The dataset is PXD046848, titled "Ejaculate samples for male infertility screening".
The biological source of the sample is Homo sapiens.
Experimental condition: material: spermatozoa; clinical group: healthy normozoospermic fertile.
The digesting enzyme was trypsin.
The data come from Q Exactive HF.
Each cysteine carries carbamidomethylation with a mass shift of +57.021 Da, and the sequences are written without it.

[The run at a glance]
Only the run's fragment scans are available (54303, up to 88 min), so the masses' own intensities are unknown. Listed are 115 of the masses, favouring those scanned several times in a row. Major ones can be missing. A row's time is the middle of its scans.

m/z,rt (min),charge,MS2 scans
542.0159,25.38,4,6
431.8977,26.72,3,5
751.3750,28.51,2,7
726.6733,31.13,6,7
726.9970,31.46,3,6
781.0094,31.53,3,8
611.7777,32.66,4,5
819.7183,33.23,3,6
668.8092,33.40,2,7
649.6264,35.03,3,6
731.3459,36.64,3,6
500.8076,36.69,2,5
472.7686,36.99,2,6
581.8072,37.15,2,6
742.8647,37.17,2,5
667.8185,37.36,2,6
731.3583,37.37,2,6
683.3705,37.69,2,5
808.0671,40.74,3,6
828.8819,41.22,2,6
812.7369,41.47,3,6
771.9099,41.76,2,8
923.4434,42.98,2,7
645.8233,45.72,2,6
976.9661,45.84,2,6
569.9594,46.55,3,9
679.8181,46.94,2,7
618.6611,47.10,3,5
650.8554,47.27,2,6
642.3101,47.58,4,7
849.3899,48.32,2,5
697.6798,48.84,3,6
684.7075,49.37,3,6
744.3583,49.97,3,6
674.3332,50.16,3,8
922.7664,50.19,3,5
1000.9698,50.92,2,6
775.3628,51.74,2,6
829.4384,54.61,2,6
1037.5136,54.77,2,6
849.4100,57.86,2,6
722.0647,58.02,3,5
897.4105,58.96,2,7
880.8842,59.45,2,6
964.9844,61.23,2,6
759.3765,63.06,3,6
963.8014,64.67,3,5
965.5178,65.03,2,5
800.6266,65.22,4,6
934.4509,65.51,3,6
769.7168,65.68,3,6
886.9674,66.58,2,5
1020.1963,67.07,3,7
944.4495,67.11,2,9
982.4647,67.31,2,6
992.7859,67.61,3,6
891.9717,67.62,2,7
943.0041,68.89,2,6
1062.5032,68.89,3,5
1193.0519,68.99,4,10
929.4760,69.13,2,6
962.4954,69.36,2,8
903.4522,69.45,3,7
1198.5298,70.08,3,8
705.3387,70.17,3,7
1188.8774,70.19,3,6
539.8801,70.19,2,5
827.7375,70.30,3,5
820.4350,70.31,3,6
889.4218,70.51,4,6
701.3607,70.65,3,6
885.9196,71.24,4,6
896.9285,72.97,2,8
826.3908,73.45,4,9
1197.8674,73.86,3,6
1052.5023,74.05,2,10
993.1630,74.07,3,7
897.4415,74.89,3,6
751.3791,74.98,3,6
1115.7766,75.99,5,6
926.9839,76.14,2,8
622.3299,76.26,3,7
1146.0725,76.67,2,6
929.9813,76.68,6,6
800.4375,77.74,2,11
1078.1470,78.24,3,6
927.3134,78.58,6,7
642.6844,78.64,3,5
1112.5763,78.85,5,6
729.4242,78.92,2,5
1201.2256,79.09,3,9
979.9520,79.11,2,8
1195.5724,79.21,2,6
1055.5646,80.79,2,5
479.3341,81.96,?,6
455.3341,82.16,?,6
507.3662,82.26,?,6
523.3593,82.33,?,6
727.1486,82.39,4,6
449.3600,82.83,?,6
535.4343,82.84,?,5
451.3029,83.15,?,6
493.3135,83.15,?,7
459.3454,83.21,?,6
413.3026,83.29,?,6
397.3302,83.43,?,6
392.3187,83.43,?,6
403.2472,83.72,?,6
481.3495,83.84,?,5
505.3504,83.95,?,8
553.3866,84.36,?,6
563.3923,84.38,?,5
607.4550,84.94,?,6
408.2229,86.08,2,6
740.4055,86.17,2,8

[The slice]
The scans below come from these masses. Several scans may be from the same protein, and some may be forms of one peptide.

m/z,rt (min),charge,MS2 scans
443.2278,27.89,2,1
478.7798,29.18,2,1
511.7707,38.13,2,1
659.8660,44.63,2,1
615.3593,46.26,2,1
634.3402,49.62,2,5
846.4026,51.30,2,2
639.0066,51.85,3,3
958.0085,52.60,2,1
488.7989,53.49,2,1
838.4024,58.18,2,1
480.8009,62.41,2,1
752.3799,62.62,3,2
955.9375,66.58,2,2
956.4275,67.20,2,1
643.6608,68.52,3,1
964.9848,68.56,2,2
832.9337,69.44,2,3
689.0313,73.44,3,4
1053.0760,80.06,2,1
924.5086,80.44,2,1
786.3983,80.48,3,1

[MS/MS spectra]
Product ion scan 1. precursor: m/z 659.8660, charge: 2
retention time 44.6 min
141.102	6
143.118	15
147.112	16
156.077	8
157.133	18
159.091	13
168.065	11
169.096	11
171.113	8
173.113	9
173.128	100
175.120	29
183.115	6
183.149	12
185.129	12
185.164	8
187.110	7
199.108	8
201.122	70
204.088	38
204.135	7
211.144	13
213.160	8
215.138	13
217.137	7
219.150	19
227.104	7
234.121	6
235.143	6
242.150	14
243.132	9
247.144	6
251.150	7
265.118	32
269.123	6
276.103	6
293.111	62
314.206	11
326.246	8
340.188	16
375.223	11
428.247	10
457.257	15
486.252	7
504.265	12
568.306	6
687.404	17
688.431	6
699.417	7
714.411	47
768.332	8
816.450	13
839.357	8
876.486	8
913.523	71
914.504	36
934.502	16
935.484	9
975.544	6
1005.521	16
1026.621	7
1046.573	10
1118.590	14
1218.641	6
Proposed peptide: TVLAGYPIELDK
P(correct): 0.99
Identified fragments:
y1 147.11
y3 375.22
y4 504.27
y9 1005.52
b2 201.12
b3 314.21
y4-18 486.25
b2-18 183.12
a2 173.13
LAG internal 242.15
PIE internal 340.19

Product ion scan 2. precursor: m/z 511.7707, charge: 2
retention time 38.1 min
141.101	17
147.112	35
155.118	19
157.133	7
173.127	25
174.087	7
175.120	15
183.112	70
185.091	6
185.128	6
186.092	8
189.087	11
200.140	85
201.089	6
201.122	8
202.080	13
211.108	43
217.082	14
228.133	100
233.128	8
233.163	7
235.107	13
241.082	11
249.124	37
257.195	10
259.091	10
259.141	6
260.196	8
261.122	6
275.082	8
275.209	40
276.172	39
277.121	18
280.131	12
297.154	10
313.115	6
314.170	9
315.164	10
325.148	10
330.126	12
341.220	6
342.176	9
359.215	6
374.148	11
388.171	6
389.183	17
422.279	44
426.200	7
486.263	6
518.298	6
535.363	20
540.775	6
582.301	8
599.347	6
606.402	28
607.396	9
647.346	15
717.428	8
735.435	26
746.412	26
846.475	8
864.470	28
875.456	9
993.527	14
Proposed peptide: FEVNCLIK
P(correct): 0.90
Identified fragments:
y1 147.11
y2 260.20
y5 647.35
y6 746.41
y7 875.46
b2 277.12
a2 249.12

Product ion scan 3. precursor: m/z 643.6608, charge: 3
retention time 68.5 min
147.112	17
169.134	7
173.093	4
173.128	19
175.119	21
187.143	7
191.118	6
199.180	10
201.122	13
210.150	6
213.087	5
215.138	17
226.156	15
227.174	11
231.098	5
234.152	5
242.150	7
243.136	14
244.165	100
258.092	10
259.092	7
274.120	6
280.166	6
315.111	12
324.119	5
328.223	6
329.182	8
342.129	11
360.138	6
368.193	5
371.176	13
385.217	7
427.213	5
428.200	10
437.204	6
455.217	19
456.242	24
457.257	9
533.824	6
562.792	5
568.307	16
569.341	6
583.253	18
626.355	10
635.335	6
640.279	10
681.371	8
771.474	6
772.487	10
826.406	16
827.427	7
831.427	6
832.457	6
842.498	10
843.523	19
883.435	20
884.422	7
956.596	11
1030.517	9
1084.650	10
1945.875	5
Proposed peptide: EETLLLEAFGPCLPDPK
P(correct): 0.99
Identified fragments:
y1 147.11
y2 244.17
y4 456.24
y7 826.41
y8 883.44
y9 1030.52
b2 259.09
b3 360.14
y2-18 226.16
y15-17^2 827.43
b3-18 342.13
b4-18 455.22
b5-18 568.31
b6-18 681.37
a2 231.10
GPC internal 315.11
TLL internal 328.22
PCL internal 371.18
PCLPD internal 583.25

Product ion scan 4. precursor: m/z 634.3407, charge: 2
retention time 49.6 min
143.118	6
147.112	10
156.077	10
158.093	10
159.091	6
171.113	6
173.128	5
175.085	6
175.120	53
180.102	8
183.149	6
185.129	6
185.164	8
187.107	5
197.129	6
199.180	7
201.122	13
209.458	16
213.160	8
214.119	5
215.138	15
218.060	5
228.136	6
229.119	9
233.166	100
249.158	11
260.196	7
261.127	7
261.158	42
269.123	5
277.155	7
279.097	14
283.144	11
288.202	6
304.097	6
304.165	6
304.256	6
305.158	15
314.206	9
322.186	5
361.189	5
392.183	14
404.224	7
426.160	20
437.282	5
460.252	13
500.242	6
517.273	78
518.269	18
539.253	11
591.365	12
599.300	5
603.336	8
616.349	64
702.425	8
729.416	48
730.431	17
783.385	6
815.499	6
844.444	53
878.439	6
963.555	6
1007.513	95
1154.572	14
Proposed peptide: LFYDLVGGVER
P(correct): 0.99
Identified fragments:
y1 175.12
y2 304.17
y4 460.25
y5 517.27
y6 616.35
y7 729.42
y8 844.44
y9 1007.51
y10 1154.57
b2 261.16
b4 539.25
y1-17 158.09
y5-17 500.24
a2 233.17
LV-28 internal 185.16
DL-28 internal 201.12
LV internal 213.16
VGG internal 214.12
DL internal 229.12
YD internal 279.10
YDL internal 392.18

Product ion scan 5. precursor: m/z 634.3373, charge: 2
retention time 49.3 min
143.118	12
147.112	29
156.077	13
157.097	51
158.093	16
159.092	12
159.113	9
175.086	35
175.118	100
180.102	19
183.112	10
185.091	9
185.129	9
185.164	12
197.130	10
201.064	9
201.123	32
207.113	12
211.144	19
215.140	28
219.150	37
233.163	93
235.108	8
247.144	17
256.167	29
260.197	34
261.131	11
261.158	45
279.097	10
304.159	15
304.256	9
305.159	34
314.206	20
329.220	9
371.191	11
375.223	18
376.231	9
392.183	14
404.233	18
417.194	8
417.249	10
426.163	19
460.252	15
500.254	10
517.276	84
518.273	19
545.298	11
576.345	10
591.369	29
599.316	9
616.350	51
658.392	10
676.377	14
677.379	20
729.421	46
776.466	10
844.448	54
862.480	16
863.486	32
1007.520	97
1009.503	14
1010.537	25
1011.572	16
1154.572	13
Same precursor as scan 4 and at about the same time. The peaks in common include that scan's y2, y4, y5, y6, y7, y8, y9 and y10.
Proposed peptide: LFYDLVGGVER
P(correct): 0.99
Identified fragments:
y1 175.12
y2 304.16
y4 460.25
y5 517.28
y6 616.35
y7 729.42
y8 844.45
y9 1007.52
y10 1154.57
b2 261.16
y1-17 158.09
y5-17 500.25
y6-17 599.32
a2 233.16
VG internal 157.10
YD internal 279.10
YDL internal 392.18
FYD internal 426.16

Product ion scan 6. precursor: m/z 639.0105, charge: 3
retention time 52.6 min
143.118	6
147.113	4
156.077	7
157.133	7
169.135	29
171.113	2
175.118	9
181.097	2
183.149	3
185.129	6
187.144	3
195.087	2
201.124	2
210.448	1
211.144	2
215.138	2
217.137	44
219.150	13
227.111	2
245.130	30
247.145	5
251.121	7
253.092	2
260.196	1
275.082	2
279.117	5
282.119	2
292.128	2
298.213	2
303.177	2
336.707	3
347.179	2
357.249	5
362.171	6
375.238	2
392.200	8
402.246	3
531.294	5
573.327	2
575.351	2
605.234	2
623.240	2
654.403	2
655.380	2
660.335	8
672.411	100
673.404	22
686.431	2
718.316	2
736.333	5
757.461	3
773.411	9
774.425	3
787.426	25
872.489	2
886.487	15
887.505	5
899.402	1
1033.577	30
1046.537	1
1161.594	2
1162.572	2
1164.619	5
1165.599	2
Proposed peptide: AILAGNTLDSSVLEEVQR
P(correct): 0.90
Identified fragments:
y1 175.12
y2 303.18
y3 402.25
y4 531.29
y5 660.34
y6 773.41
y7 872.49
y9 1046.54
y10 1161.59
b2 185.13
b3 298.21
a2 157.13

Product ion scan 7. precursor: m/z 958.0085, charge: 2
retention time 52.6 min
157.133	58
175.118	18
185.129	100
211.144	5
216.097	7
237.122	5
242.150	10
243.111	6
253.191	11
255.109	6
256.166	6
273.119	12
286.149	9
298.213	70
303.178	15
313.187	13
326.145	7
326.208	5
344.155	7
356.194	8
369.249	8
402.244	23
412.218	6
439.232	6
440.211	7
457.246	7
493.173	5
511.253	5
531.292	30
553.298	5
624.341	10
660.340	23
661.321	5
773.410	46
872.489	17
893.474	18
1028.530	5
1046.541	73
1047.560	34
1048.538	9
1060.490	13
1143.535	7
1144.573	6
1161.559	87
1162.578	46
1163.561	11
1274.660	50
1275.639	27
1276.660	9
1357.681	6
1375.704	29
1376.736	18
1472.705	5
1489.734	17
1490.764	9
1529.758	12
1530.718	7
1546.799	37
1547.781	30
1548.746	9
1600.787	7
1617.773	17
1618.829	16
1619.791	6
Same neutral mass as scan 6, at another charge and at about the same time. Shared peaks include that scan's y1, y2, y3, y4, y5, y6, y7 and y9.
Proposed peptide: AILAGNTLDSSVLEEVQR
P(correct): 0.99
Identified fragments:
y1 175.12
y2 303.18
y3 402.24
y4 531.29
y5 660.34
y6 773.41
y7 872.49
y9 1046.54
y10 1161.56
y11 1274.66
y12 1375.70
y13 1489.73
y14 1546.80
b2 185.13
b3 298.21
b4 369.25
y2-17 286.15
y9-18 1028.53
y12-18 1357.68
y13-17 1472.71
y14-17 1529.76
y15-17 1600.79
b7-17 624.34
a2 157.13
NT internal 216.10
LAG internal 242.15
GNT-18 internal 255.11
GNT internal 273.12
AGNT internal 344.16
LAGN internal 356.19

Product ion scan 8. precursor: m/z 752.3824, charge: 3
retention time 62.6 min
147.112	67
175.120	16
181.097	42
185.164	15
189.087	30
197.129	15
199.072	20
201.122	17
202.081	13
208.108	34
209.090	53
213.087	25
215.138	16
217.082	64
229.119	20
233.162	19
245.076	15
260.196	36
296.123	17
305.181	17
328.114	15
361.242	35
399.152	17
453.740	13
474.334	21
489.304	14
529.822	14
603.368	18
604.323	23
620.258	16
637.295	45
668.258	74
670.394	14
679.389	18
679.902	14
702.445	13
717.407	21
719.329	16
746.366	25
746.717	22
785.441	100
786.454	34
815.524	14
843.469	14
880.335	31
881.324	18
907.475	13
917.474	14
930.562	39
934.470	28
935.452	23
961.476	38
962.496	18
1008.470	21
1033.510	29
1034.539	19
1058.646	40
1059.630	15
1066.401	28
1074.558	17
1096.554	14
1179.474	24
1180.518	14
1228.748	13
Proposed peptide: QPSEEDPDEGIKDLVEITLK
P(correct): 0.99
Identified fragments:
y1 147.11
y2 260.20
y3 361.24
y4 474.33
y5 603.37
y6 702.45
y7 815.52
y8 930.56
y9 1058.65
y9^2 529.82
y11 1228.75
y12^2 679.39
y14^2 785.44
y16^2 907.48
y12-18^2 670.39
b2-18 208.11
b2-17 209.09
b3-17 296.12
b6-18 668.26
b8-18 880.34
b8-17 881.32
b10-18 1066.40
b11-18 1179.47
p-18^3 746.37
p-17^3 746.72
SE-28 internal 189.09
IT-18 internal 197.13
SE-18 internal 199.07
DL-28 internal 201.12
DP internal 213.09
IT internal 215.14
SE internal 217.08
DL internal 229.12
ED internal 245.08
DPD internal 328.11
PDEG internal 399.15
Further peaks fit a co-eluting peptide: VAEEHAPSIVFIDEIDAIGTK (3+, m/z 752.06): y3 305.18, y5 489.30, b6 637.30, y9 961.48

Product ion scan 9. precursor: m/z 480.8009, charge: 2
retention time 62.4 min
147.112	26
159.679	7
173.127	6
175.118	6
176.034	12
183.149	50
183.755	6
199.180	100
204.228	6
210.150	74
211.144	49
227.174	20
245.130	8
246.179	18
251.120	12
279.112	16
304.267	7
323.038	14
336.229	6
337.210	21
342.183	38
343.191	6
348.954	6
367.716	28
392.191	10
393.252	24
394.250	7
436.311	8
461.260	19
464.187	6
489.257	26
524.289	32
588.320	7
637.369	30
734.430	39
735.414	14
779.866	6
Proposed peptide: LLPLMFVK
P(correct): 0.99
Identified fragments:
y1 147.11
y2 246.18
y3 393.25
y4 524.29
y5 637.37
y6 734.43
y6^2 367.72
b2 227.17
a2 199.18
LP-28 internal 183.15
LP internal 211.14
LM internal 245.13
PLM internal 342.18
PLMFV internal 588.32

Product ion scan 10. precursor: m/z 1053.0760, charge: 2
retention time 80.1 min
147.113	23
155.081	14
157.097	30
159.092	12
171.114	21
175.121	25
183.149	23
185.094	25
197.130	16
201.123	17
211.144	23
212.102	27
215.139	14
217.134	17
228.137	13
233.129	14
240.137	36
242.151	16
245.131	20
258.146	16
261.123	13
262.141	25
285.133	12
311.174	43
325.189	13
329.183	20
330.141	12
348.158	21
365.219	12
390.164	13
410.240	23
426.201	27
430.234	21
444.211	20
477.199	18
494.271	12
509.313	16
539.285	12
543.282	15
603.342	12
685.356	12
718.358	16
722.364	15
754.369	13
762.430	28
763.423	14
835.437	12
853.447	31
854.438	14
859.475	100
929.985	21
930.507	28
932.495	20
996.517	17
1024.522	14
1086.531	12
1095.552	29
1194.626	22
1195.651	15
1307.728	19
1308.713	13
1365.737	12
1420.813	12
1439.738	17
Proposed peptide: EKADIQLLVYTIDDLIDK
P(correct): 0.99
Identified fragments:
y1 147.11
y2 262.14
y5 603.34
y6 718.36
y8 932.50
y9 1095.55
y10 1194.63
y11 1307.73
y12 1420.81
b2 258.15
b3 329.18
b4 444.21
b6 685.36
b2-18 240.14
b3-18 311.17
b4-18 426.20
b5-18 539.29

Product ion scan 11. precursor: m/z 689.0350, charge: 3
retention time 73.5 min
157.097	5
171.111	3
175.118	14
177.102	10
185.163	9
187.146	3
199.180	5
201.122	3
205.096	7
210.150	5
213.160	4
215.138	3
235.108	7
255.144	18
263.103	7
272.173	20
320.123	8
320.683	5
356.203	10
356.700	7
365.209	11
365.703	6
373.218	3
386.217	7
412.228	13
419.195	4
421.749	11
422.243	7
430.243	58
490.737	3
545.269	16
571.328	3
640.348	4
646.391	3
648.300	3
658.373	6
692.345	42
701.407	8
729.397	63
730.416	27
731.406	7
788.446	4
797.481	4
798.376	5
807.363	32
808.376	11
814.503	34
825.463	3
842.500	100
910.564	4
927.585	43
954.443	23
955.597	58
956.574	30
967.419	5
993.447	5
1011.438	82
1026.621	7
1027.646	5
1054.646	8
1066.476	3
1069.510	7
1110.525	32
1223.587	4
Proposed peptide: RPFGISALIVGFDFDGTPR
P(correct): 0.99
Identified fragments:
y1 175.12
y2 272.17
y3 373.22
y4 430.24
y5 545.27
y6 692.35
y7 807.36
y8 954.44
y9 1011.44
y10 1110.53
y11 1223.59
b3^2 201.12
b5 571.33
b6 658.37
b7 729.40
b7^2 365.21
b8 842.50
b8^2 421.75
b10 1054.65
y2-17 255.14
y4-18 412.23
y9-18 993.45
b6-18 640.35
b6-18^2 320.68
b7-18^2 356.20
b8-17 825.46
a7 701.41
VG internal 157.10
FG-28 internal 177.10
FG internal 205.10
IV internal 213.16
FD-28 internal 235.11
FD internal 263.10
GFD internal 320.12
VGFD internal 419.20

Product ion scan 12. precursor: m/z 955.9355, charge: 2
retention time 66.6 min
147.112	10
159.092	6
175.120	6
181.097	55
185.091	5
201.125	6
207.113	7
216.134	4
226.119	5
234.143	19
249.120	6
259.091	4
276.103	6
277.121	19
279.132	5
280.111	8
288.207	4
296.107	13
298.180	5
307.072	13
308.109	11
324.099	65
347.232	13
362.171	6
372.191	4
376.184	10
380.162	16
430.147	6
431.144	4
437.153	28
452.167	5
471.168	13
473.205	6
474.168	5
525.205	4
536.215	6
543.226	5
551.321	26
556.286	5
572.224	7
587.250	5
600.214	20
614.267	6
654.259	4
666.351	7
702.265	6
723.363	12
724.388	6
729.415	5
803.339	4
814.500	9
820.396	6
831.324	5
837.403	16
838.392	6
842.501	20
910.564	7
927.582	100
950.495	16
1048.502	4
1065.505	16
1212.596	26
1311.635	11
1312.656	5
Proposed peptide: YCFEVFDLNGDGFISK
P(correct): 0.99
Identified fragments:
y1 147.11
y2 234.14
y3 347.23
y5 551.32
y6 666.35
y7 723.36
y8 837.40
y9 950.50
y10 1065.51
y11 1212.60
y12 1311.64
b2 324.10
b3 471.17
b4 600.21
y2-18 216.13
y8-17 820.40
y10-17 1048.50
a2 296.11
VFD internal 362.17
FEV internal 376.18
CFEV internal 536.22

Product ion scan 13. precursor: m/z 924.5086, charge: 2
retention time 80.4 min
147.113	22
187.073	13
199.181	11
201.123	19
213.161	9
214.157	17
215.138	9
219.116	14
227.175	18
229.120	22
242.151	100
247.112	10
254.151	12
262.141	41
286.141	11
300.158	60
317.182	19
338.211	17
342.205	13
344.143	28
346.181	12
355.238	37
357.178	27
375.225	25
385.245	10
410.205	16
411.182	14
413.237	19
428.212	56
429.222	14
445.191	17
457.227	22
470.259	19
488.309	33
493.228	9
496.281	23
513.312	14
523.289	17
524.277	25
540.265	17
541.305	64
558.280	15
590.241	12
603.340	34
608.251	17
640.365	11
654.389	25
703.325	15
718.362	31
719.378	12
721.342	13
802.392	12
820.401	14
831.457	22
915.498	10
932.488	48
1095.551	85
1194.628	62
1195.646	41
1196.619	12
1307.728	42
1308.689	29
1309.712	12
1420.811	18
Relative to scan 10, this peptide measures about 257.13 Da lighter. The peaks in common include scan 10's y2, y5, y6, y8, y9, y10, y11 and y12. Shifted by that mass: that scan's b4 to 187.07 (b2 here), b6 to 428.21 (b4 here).
Proposed peptide: ADIQLLVYTIDDLIDK
P(correct): 0.99
Identified fragments:
y1 147.11
y2 262.14
y3 375.23
y4 488.31
y5 603.34
y6 718.36
y7 831.46
y8 932.49
y9 1095.55
y10 1194.63
y11 1307.73
y12 1420.81
b2 187.07
b3 300.16
b4 428.21
b5 541.31
b6 654.39
b4-18 410.21
b4-17 411.18
b5-18 523.29
b5-17 524.28
p-18^2 915.50
LL-28 internal 199.18
DI-28 internal 201.12
LV internal 213.16
IQ-28 internal 214.16
TI internal 215.14
LL internal 227.18
DI internal 229.12
IQ internal 242.15
DLI internal 342.21
IQL internal 355.24
DIQ internal 357.18
TIDD internal 445.19
DIQL internal 470.26
YTID internal 493.23

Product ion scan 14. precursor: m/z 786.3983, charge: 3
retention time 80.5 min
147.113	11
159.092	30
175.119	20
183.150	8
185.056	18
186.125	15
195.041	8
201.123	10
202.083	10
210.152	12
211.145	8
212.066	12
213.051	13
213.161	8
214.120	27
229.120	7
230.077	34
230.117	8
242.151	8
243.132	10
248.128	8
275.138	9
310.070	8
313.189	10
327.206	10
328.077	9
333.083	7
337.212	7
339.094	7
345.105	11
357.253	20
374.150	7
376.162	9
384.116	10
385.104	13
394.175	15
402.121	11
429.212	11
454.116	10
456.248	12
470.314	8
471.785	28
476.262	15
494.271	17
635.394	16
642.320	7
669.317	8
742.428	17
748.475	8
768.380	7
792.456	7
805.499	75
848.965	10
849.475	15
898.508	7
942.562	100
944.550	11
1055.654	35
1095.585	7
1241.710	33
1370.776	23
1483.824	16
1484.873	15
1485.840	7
Proposed peptide: DNDGCVNVLEWIHGLSLFLR
P(correct): 0.99
Identified fragments:
y1 175.12
y5 635.39
y6 748.48
y7 805.50
y8 942.56
y8^2 471.79
y9 1055.65
y10 1241.71
y11 1370.78
y12 1483.82
y12^2 742.43
y14^2 848.97
y15^2 898.51
b2 230.08
b3 345.11
b4 402.12
b2-18 212.07
b2-17 213.05
b3-17 328.08
b4-18 384.12
b4-17 385.10
a2 202.08
VN-28 internal 186.13
LS internal 201.12
VL internal 213.16
VN internal 214.12
VNV internal 313.19
NVL internal 327.21
CVN internal 374.15
LEW internal 429.21
NVLE internal 456.25
imm W 159.09

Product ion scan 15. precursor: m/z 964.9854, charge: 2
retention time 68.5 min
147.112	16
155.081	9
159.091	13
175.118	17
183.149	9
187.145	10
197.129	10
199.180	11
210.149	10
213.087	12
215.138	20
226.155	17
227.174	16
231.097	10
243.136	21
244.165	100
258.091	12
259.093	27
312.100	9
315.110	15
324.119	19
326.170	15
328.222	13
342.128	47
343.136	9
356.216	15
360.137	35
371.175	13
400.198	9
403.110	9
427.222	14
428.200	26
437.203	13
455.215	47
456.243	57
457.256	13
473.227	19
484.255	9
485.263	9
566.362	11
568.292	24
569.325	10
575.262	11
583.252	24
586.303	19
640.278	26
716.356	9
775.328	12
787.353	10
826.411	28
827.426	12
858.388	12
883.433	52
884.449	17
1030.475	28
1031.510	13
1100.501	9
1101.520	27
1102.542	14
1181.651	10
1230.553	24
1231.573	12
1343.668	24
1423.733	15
The same neutral mass as scan 3, at another charge and at about the same time. Shared peaks include scan 3's b2, b3, y1, y2, y4, y7 and y8.
Proposed peptide: EETLLLEAFGPCLPDPK
P(correct): 0.99
Identified fragments:
y1 147.11
y2 244.17
y4 456.24
y5 569.33
y7 826.41
y8 883.43
y10 1101.52
y12 1343.67
b2 259.09
b3 360.14
b4 473.23
b5 586.30
y2-18 226.16
y15-17^2 827.43
b3-18 342.13
b4-18 455.22
b5-18 568.29
a2 231.10
GP internal 155.08
TL-28 internal 187.15
TL-18 internal 197.13
LL-28 internal 199.18
PD internal 213.09
TL internal 215.14
LL internal 227.17
PC internal 258.09
GPC internal 315.11
LPD internal 326.17
TLL internal 328.22
LLE internal 356.22
PCL internal 371.18
PCLPD internal 583.25

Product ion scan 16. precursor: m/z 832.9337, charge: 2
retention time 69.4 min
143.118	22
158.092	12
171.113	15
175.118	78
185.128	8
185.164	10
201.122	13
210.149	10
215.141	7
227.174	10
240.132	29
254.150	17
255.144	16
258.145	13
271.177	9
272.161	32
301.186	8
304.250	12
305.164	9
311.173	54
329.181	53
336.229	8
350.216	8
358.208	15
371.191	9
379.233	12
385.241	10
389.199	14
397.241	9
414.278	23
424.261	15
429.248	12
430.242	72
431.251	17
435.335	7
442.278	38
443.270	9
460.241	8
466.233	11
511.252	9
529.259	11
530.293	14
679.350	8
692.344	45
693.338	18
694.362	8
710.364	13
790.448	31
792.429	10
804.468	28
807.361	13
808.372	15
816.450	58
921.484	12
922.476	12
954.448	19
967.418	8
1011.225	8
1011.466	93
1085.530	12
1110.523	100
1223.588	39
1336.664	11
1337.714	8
Relative to scan 11, the neutral mass is about 400.23 Da lighter. Recurring here: scan 11's y1, y4, y6, y7, y8, y10 and y11. Shifted by that mass: scan 11's b6 to 258.15 (b3 here).
Proposed peptide: GISALIVGFDFDGTPR
P(correct): 0.99
Identified fragments:
y1 175.12
y4 430.24
y6 692.34
y7 807.36
y8 954.45
y9 1011.47
y10 1110.52
y11 1223.59
y12 1336.66
b2 171.11
b3 258.15
b4 329.18
y1-17 158.09
y2-17 255.14
b3-18 240.13
b4-18 311.17
b5-18 424.26
a2 143.12
a4 301.19
AL internal 185.13
IS internal 201.12
LI internal 227.17
ISA-18 internal 254.15
ISA internal 272.16

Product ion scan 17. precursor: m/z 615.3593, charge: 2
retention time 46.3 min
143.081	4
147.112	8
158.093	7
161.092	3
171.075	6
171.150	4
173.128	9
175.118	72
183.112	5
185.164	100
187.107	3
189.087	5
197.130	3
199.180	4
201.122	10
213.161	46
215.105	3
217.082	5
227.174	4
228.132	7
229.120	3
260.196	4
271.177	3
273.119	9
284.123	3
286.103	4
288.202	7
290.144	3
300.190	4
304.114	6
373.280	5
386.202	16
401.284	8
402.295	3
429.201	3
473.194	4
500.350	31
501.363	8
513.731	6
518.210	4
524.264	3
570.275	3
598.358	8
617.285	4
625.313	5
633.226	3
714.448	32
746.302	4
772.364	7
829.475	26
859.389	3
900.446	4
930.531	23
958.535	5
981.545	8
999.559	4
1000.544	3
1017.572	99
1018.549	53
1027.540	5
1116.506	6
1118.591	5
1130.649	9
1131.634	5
Proposed peptide: VLSTDVDVILR
P(correct): 0.99
Identified fragments:
y1 175.12
y2 288.20
y3 401.28
y4 500.35
y6 714.45
y7 829.48
y8 930.53
y9 1017.57
y10 1130.65
b2 213.16
b3 300.19
y1-17 158.09
y2-17 271.18
y5-17 598.36
y9-18 999.56
y9-17 1000.54
a2 185.16
ST-28 internal 161.09
ST-18 internal 171.08
LS-28 internal 173.13
LS-18 internal 183.11
ST internal 189.09
IL-28 internal 199.18
LS internal 201.12
TD internal 217.08
IL internal 227.17
STD-18 internal 286.10
STD internal 304.11
Further peaks fit a co-eluting peptide: ICDDELILIK (2+, m/z 616.33): y1 147.11, y2 260.20, y3 373.28, b6 746.30, b7 859.39, y8 958.54

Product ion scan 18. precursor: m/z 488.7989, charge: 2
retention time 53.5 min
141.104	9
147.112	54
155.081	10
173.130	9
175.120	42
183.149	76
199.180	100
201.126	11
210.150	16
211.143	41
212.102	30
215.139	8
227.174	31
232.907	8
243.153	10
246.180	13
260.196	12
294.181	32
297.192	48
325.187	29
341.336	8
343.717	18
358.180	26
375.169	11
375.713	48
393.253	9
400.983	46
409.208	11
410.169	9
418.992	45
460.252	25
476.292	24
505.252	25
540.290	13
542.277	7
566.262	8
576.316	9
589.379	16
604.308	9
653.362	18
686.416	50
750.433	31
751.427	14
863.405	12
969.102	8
Relative to scan 9, the neutral mass is about 16.00 Da heavier. Shared peaks include scan 9's b2, y1, y2 and y3. Moved by the same mass, divided by the ion's charge: scan 9's y4 to 540.29, y5 to 653.36, y6 to 750.43, y6^2 to 375.71.
Proposed peptide: LLPLM[Oxidation]FVK
P(correct): 0.99
Identified fragments:
y1 147.11
y2 246.18
y3 393.25
y4 540.29
y5 653.36
y6 750.43
y6^2 375.71
b2 227.17
y6-64 686.42
a2 199.18
PLM[Oxidation] internal 358.18

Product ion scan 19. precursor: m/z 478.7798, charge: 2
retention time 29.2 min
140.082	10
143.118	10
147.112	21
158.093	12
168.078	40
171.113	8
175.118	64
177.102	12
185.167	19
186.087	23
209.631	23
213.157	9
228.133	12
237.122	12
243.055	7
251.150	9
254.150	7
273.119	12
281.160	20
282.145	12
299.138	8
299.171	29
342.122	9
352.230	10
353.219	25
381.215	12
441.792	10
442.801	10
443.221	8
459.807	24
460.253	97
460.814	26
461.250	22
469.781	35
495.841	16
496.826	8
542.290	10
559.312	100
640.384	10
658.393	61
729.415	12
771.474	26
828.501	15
Proposed peptide: QGLVVGLDR
P(correct): 0.99
Identified fragments:
y1 175.12
y4 460.25
y5 559.31
y6 658.39
y7 771.47
y8 828.50
b2 186.09
b3 299.17
y2-17 273.12
y4-17 443.22
y5-17 542.29
y6-18 640.38
b2-18 168.08
b3-18 281.16
b3-17 282.15
b4-17 381.22
a2 158.09
p-18^2 469.78
GL-28 internal 143.12
GL internal 171.11

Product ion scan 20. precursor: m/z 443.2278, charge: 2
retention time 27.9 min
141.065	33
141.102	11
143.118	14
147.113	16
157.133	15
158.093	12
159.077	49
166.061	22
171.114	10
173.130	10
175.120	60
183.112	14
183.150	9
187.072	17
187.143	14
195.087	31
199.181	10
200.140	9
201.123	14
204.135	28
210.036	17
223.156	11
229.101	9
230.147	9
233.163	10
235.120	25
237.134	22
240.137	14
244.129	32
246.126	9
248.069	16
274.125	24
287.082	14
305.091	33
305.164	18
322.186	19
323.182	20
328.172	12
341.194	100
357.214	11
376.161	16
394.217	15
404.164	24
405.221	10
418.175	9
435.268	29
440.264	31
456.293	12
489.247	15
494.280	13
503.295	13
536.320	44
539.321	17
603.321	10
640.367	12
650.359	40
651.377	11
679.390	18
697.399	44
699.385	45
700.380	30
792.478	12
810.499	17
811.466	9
Proposed peptide: GEYTIFR
P(correct): 0.90
Identified fragments:
y1 175.12
y2 322.19
y3 435.27
y4 536.32
y5 699.39
b2 187.07
y1-17 158.09
y2-17 305.16
y5-18^2 341.19
a2 159.08

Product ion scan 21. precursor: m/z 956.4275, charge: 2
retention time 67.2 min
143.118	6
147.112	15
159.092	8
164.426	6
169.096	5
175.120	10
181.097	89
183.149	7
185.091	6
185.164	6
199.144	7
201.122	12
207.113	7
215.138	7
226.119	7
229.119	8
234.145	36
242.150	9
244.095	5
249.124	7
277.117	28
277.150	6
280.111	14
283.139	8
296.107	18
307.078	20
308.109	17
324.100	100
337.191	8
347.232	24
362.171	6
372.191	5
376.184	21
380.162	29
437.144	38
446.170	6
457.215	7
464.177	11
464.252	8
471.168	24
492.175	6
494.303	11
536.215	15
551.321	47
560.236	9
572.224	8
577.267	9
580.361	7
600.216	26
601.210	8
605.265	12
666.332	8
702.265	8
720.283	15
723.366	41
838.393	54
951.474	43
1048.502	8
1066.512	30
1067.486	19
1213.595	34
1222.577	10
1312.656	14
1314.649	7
Against scan 12, the neutral mass is about 0.98 Da heavier. The peaks in common include that scan's b2, b3, b4, y1, y2, y3, y5 and y7. Shifted by that mass: scan 12's y8 to 838.39, y9 to 951.47, y10 to 1066.51, y11 to 1213.60.
Proposed peptide: YCFEVFDLN[Deamidated]GDGFISK
P(correct): 0.99
Identified fragments:
y1 147.11
y2 234.15
y3 347.23
y4 494.30
y5 551.32
y6 666.33
y7 723.37
y8 838.39
y9 951.47
y10 1066.51
y11 1213.60
y12 1312.66
b2 324.10
b3 471.17
b4 600.22
y10-18 1048.50
a2 296.11
IS internal 201.12
EV internal 229.12
FE-28 internal 249.12
FE internal 277.12
CF-28 internal 280.11
CF internal 308.11
VFD internal 362.17
FEV internal 376.18
CFEV internal 536.22

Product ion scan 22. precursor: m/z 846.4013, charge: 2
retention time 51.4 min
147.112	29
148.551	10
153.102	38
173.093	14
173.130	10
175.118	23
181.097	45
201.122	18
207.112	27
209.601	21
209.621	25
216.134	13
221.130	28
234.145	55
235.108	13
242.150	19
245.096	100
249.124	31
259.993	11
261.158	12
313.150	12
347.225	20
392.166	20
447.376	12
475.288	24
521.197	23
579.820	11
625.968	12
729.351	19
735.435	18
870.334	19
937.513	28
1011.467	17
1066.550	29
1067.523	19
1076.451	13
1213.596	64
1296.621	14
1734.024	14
Proposed peptide: YAPM[Oxidation]FESDFIQISK
P(correct): 0.99
Identified fragments:
y1 147.11
y2 234.15
y3 347.23
y4 475.29
y6 735.44
y8 937.51
y9 1066.55
y10 1213.60
y12^2 729.35
b2 235.11
y2-18 216.13
a2 207.11
PM[Oxidation]F internal 392.17

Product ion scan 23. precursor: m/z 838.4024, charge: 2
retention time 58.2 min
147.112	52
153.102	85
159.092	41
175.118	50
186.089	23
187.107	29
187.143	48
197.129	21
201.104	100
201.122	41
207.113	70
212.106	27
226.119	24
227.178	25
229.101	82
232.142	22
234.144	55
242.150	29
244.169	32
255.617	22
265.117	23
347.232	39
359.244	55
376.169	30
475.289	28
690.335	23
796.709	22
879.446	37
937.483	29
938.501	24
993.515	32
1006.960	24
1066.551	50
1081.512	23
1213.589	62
Compared with scan 22, this peptide measures about 16.00 Da lighter. Shared peaks include that scan's y1, y2, y3, y4, y9 and y10.
Proposed peptide: YAPMFESDFIQISK
P(correct): 0.99
Identified fragments:
y1 147.11
y2 234.14
y3 347.23
y4 475.29
y8 937.48
y9 1066.55
y10 1213.59
a2 207.11
PMF internal 376.17

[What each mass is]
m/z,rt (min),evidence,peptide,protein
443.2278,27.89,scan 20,GEYTIFR,GARIN6
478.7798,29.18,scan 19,QGLVVGLDR,CLXN
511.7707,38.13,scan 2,FEVNCLIK,CLXN
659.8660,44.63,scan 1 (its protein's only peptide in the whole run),TVLAGYPIELDK,CCDC183 (rests on one peptide)
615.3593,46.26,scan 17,VLSTDVDVILR,ABHD10
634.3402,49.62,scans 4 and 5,LFYDLVGGVER,CLXN
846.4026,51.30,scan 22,YAPM[Oxidation]FESDFIQISK,GARIN6
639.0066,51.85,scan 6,AILAGNTLDSSVLEEVQR,GARIN6
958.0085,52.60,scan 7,AILAGNTLDSSVLEEVQR,GARIN6
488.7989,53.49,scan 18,LLPLM[Oxidation]FVK,GARIN6
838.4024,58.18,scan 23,YAPMFESDFIQISK,GARIN6
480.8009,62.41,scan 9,LLPLMFVK,GARIN6
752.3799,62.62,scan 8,QPSEEDPDEGIKDLVEITLK,CLXN
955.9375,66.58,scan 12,YCFEVFDLNGDGFISK,CLXN
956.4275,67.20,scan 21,YCFEVFDLN[Deamidated]GDGFISK,CLXN
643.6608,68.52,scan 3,EETLLLEAFGPCLPDPK,CLXN
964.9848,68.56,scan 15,EETLLLEAFGPCLPDPK,CLXN
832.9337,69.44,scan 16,GISALIVGFDFDGTPR,PSMA7
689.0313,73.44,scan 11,RPFGISALIVGFDFDGTPR,PSMA7
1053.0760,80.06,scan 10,EKADIQLLVYTIDDLIDK,ABHD10
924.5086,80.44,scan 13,ADIQLLVYTIDDLIDK,ABHD10
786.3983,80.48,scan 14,DNDGCVNVLEWIHGLSLFLR,CLXN

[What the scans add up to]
- Scans 2, 3, 4, 5, 8, 12, 14, 15, 19 and 21: 7 peptides of Calaxin (CLXN, Q9HAE3). These scans cover residues 23-50, 79-98, 107-122, 136-155 and 176-192 of its 211 residues.
- Scans 6, 7, 9, 18, 20, 22 and 23: 4 peptides of Golgi-associated RAB2 interactor protein 6 (GARIN6, Q8NEG0). These scans cover residues 35-55, 120-127 and 185-202 of its 241 residues.
- Scans 10, 13 and 17: 3 peptides of Palmitoyl-protein thioesterase ABHD10, mitochondrial (ABHD10, Q9NUJ1). These scans cover residues 264-274 and 283-300 of its 306 residues.
- Scans 11 and 16: 2 peptides of Proteasome subunit alpha type-7 (PSMA7, O14818). These scans cover residues 125-143 of its 248 residues.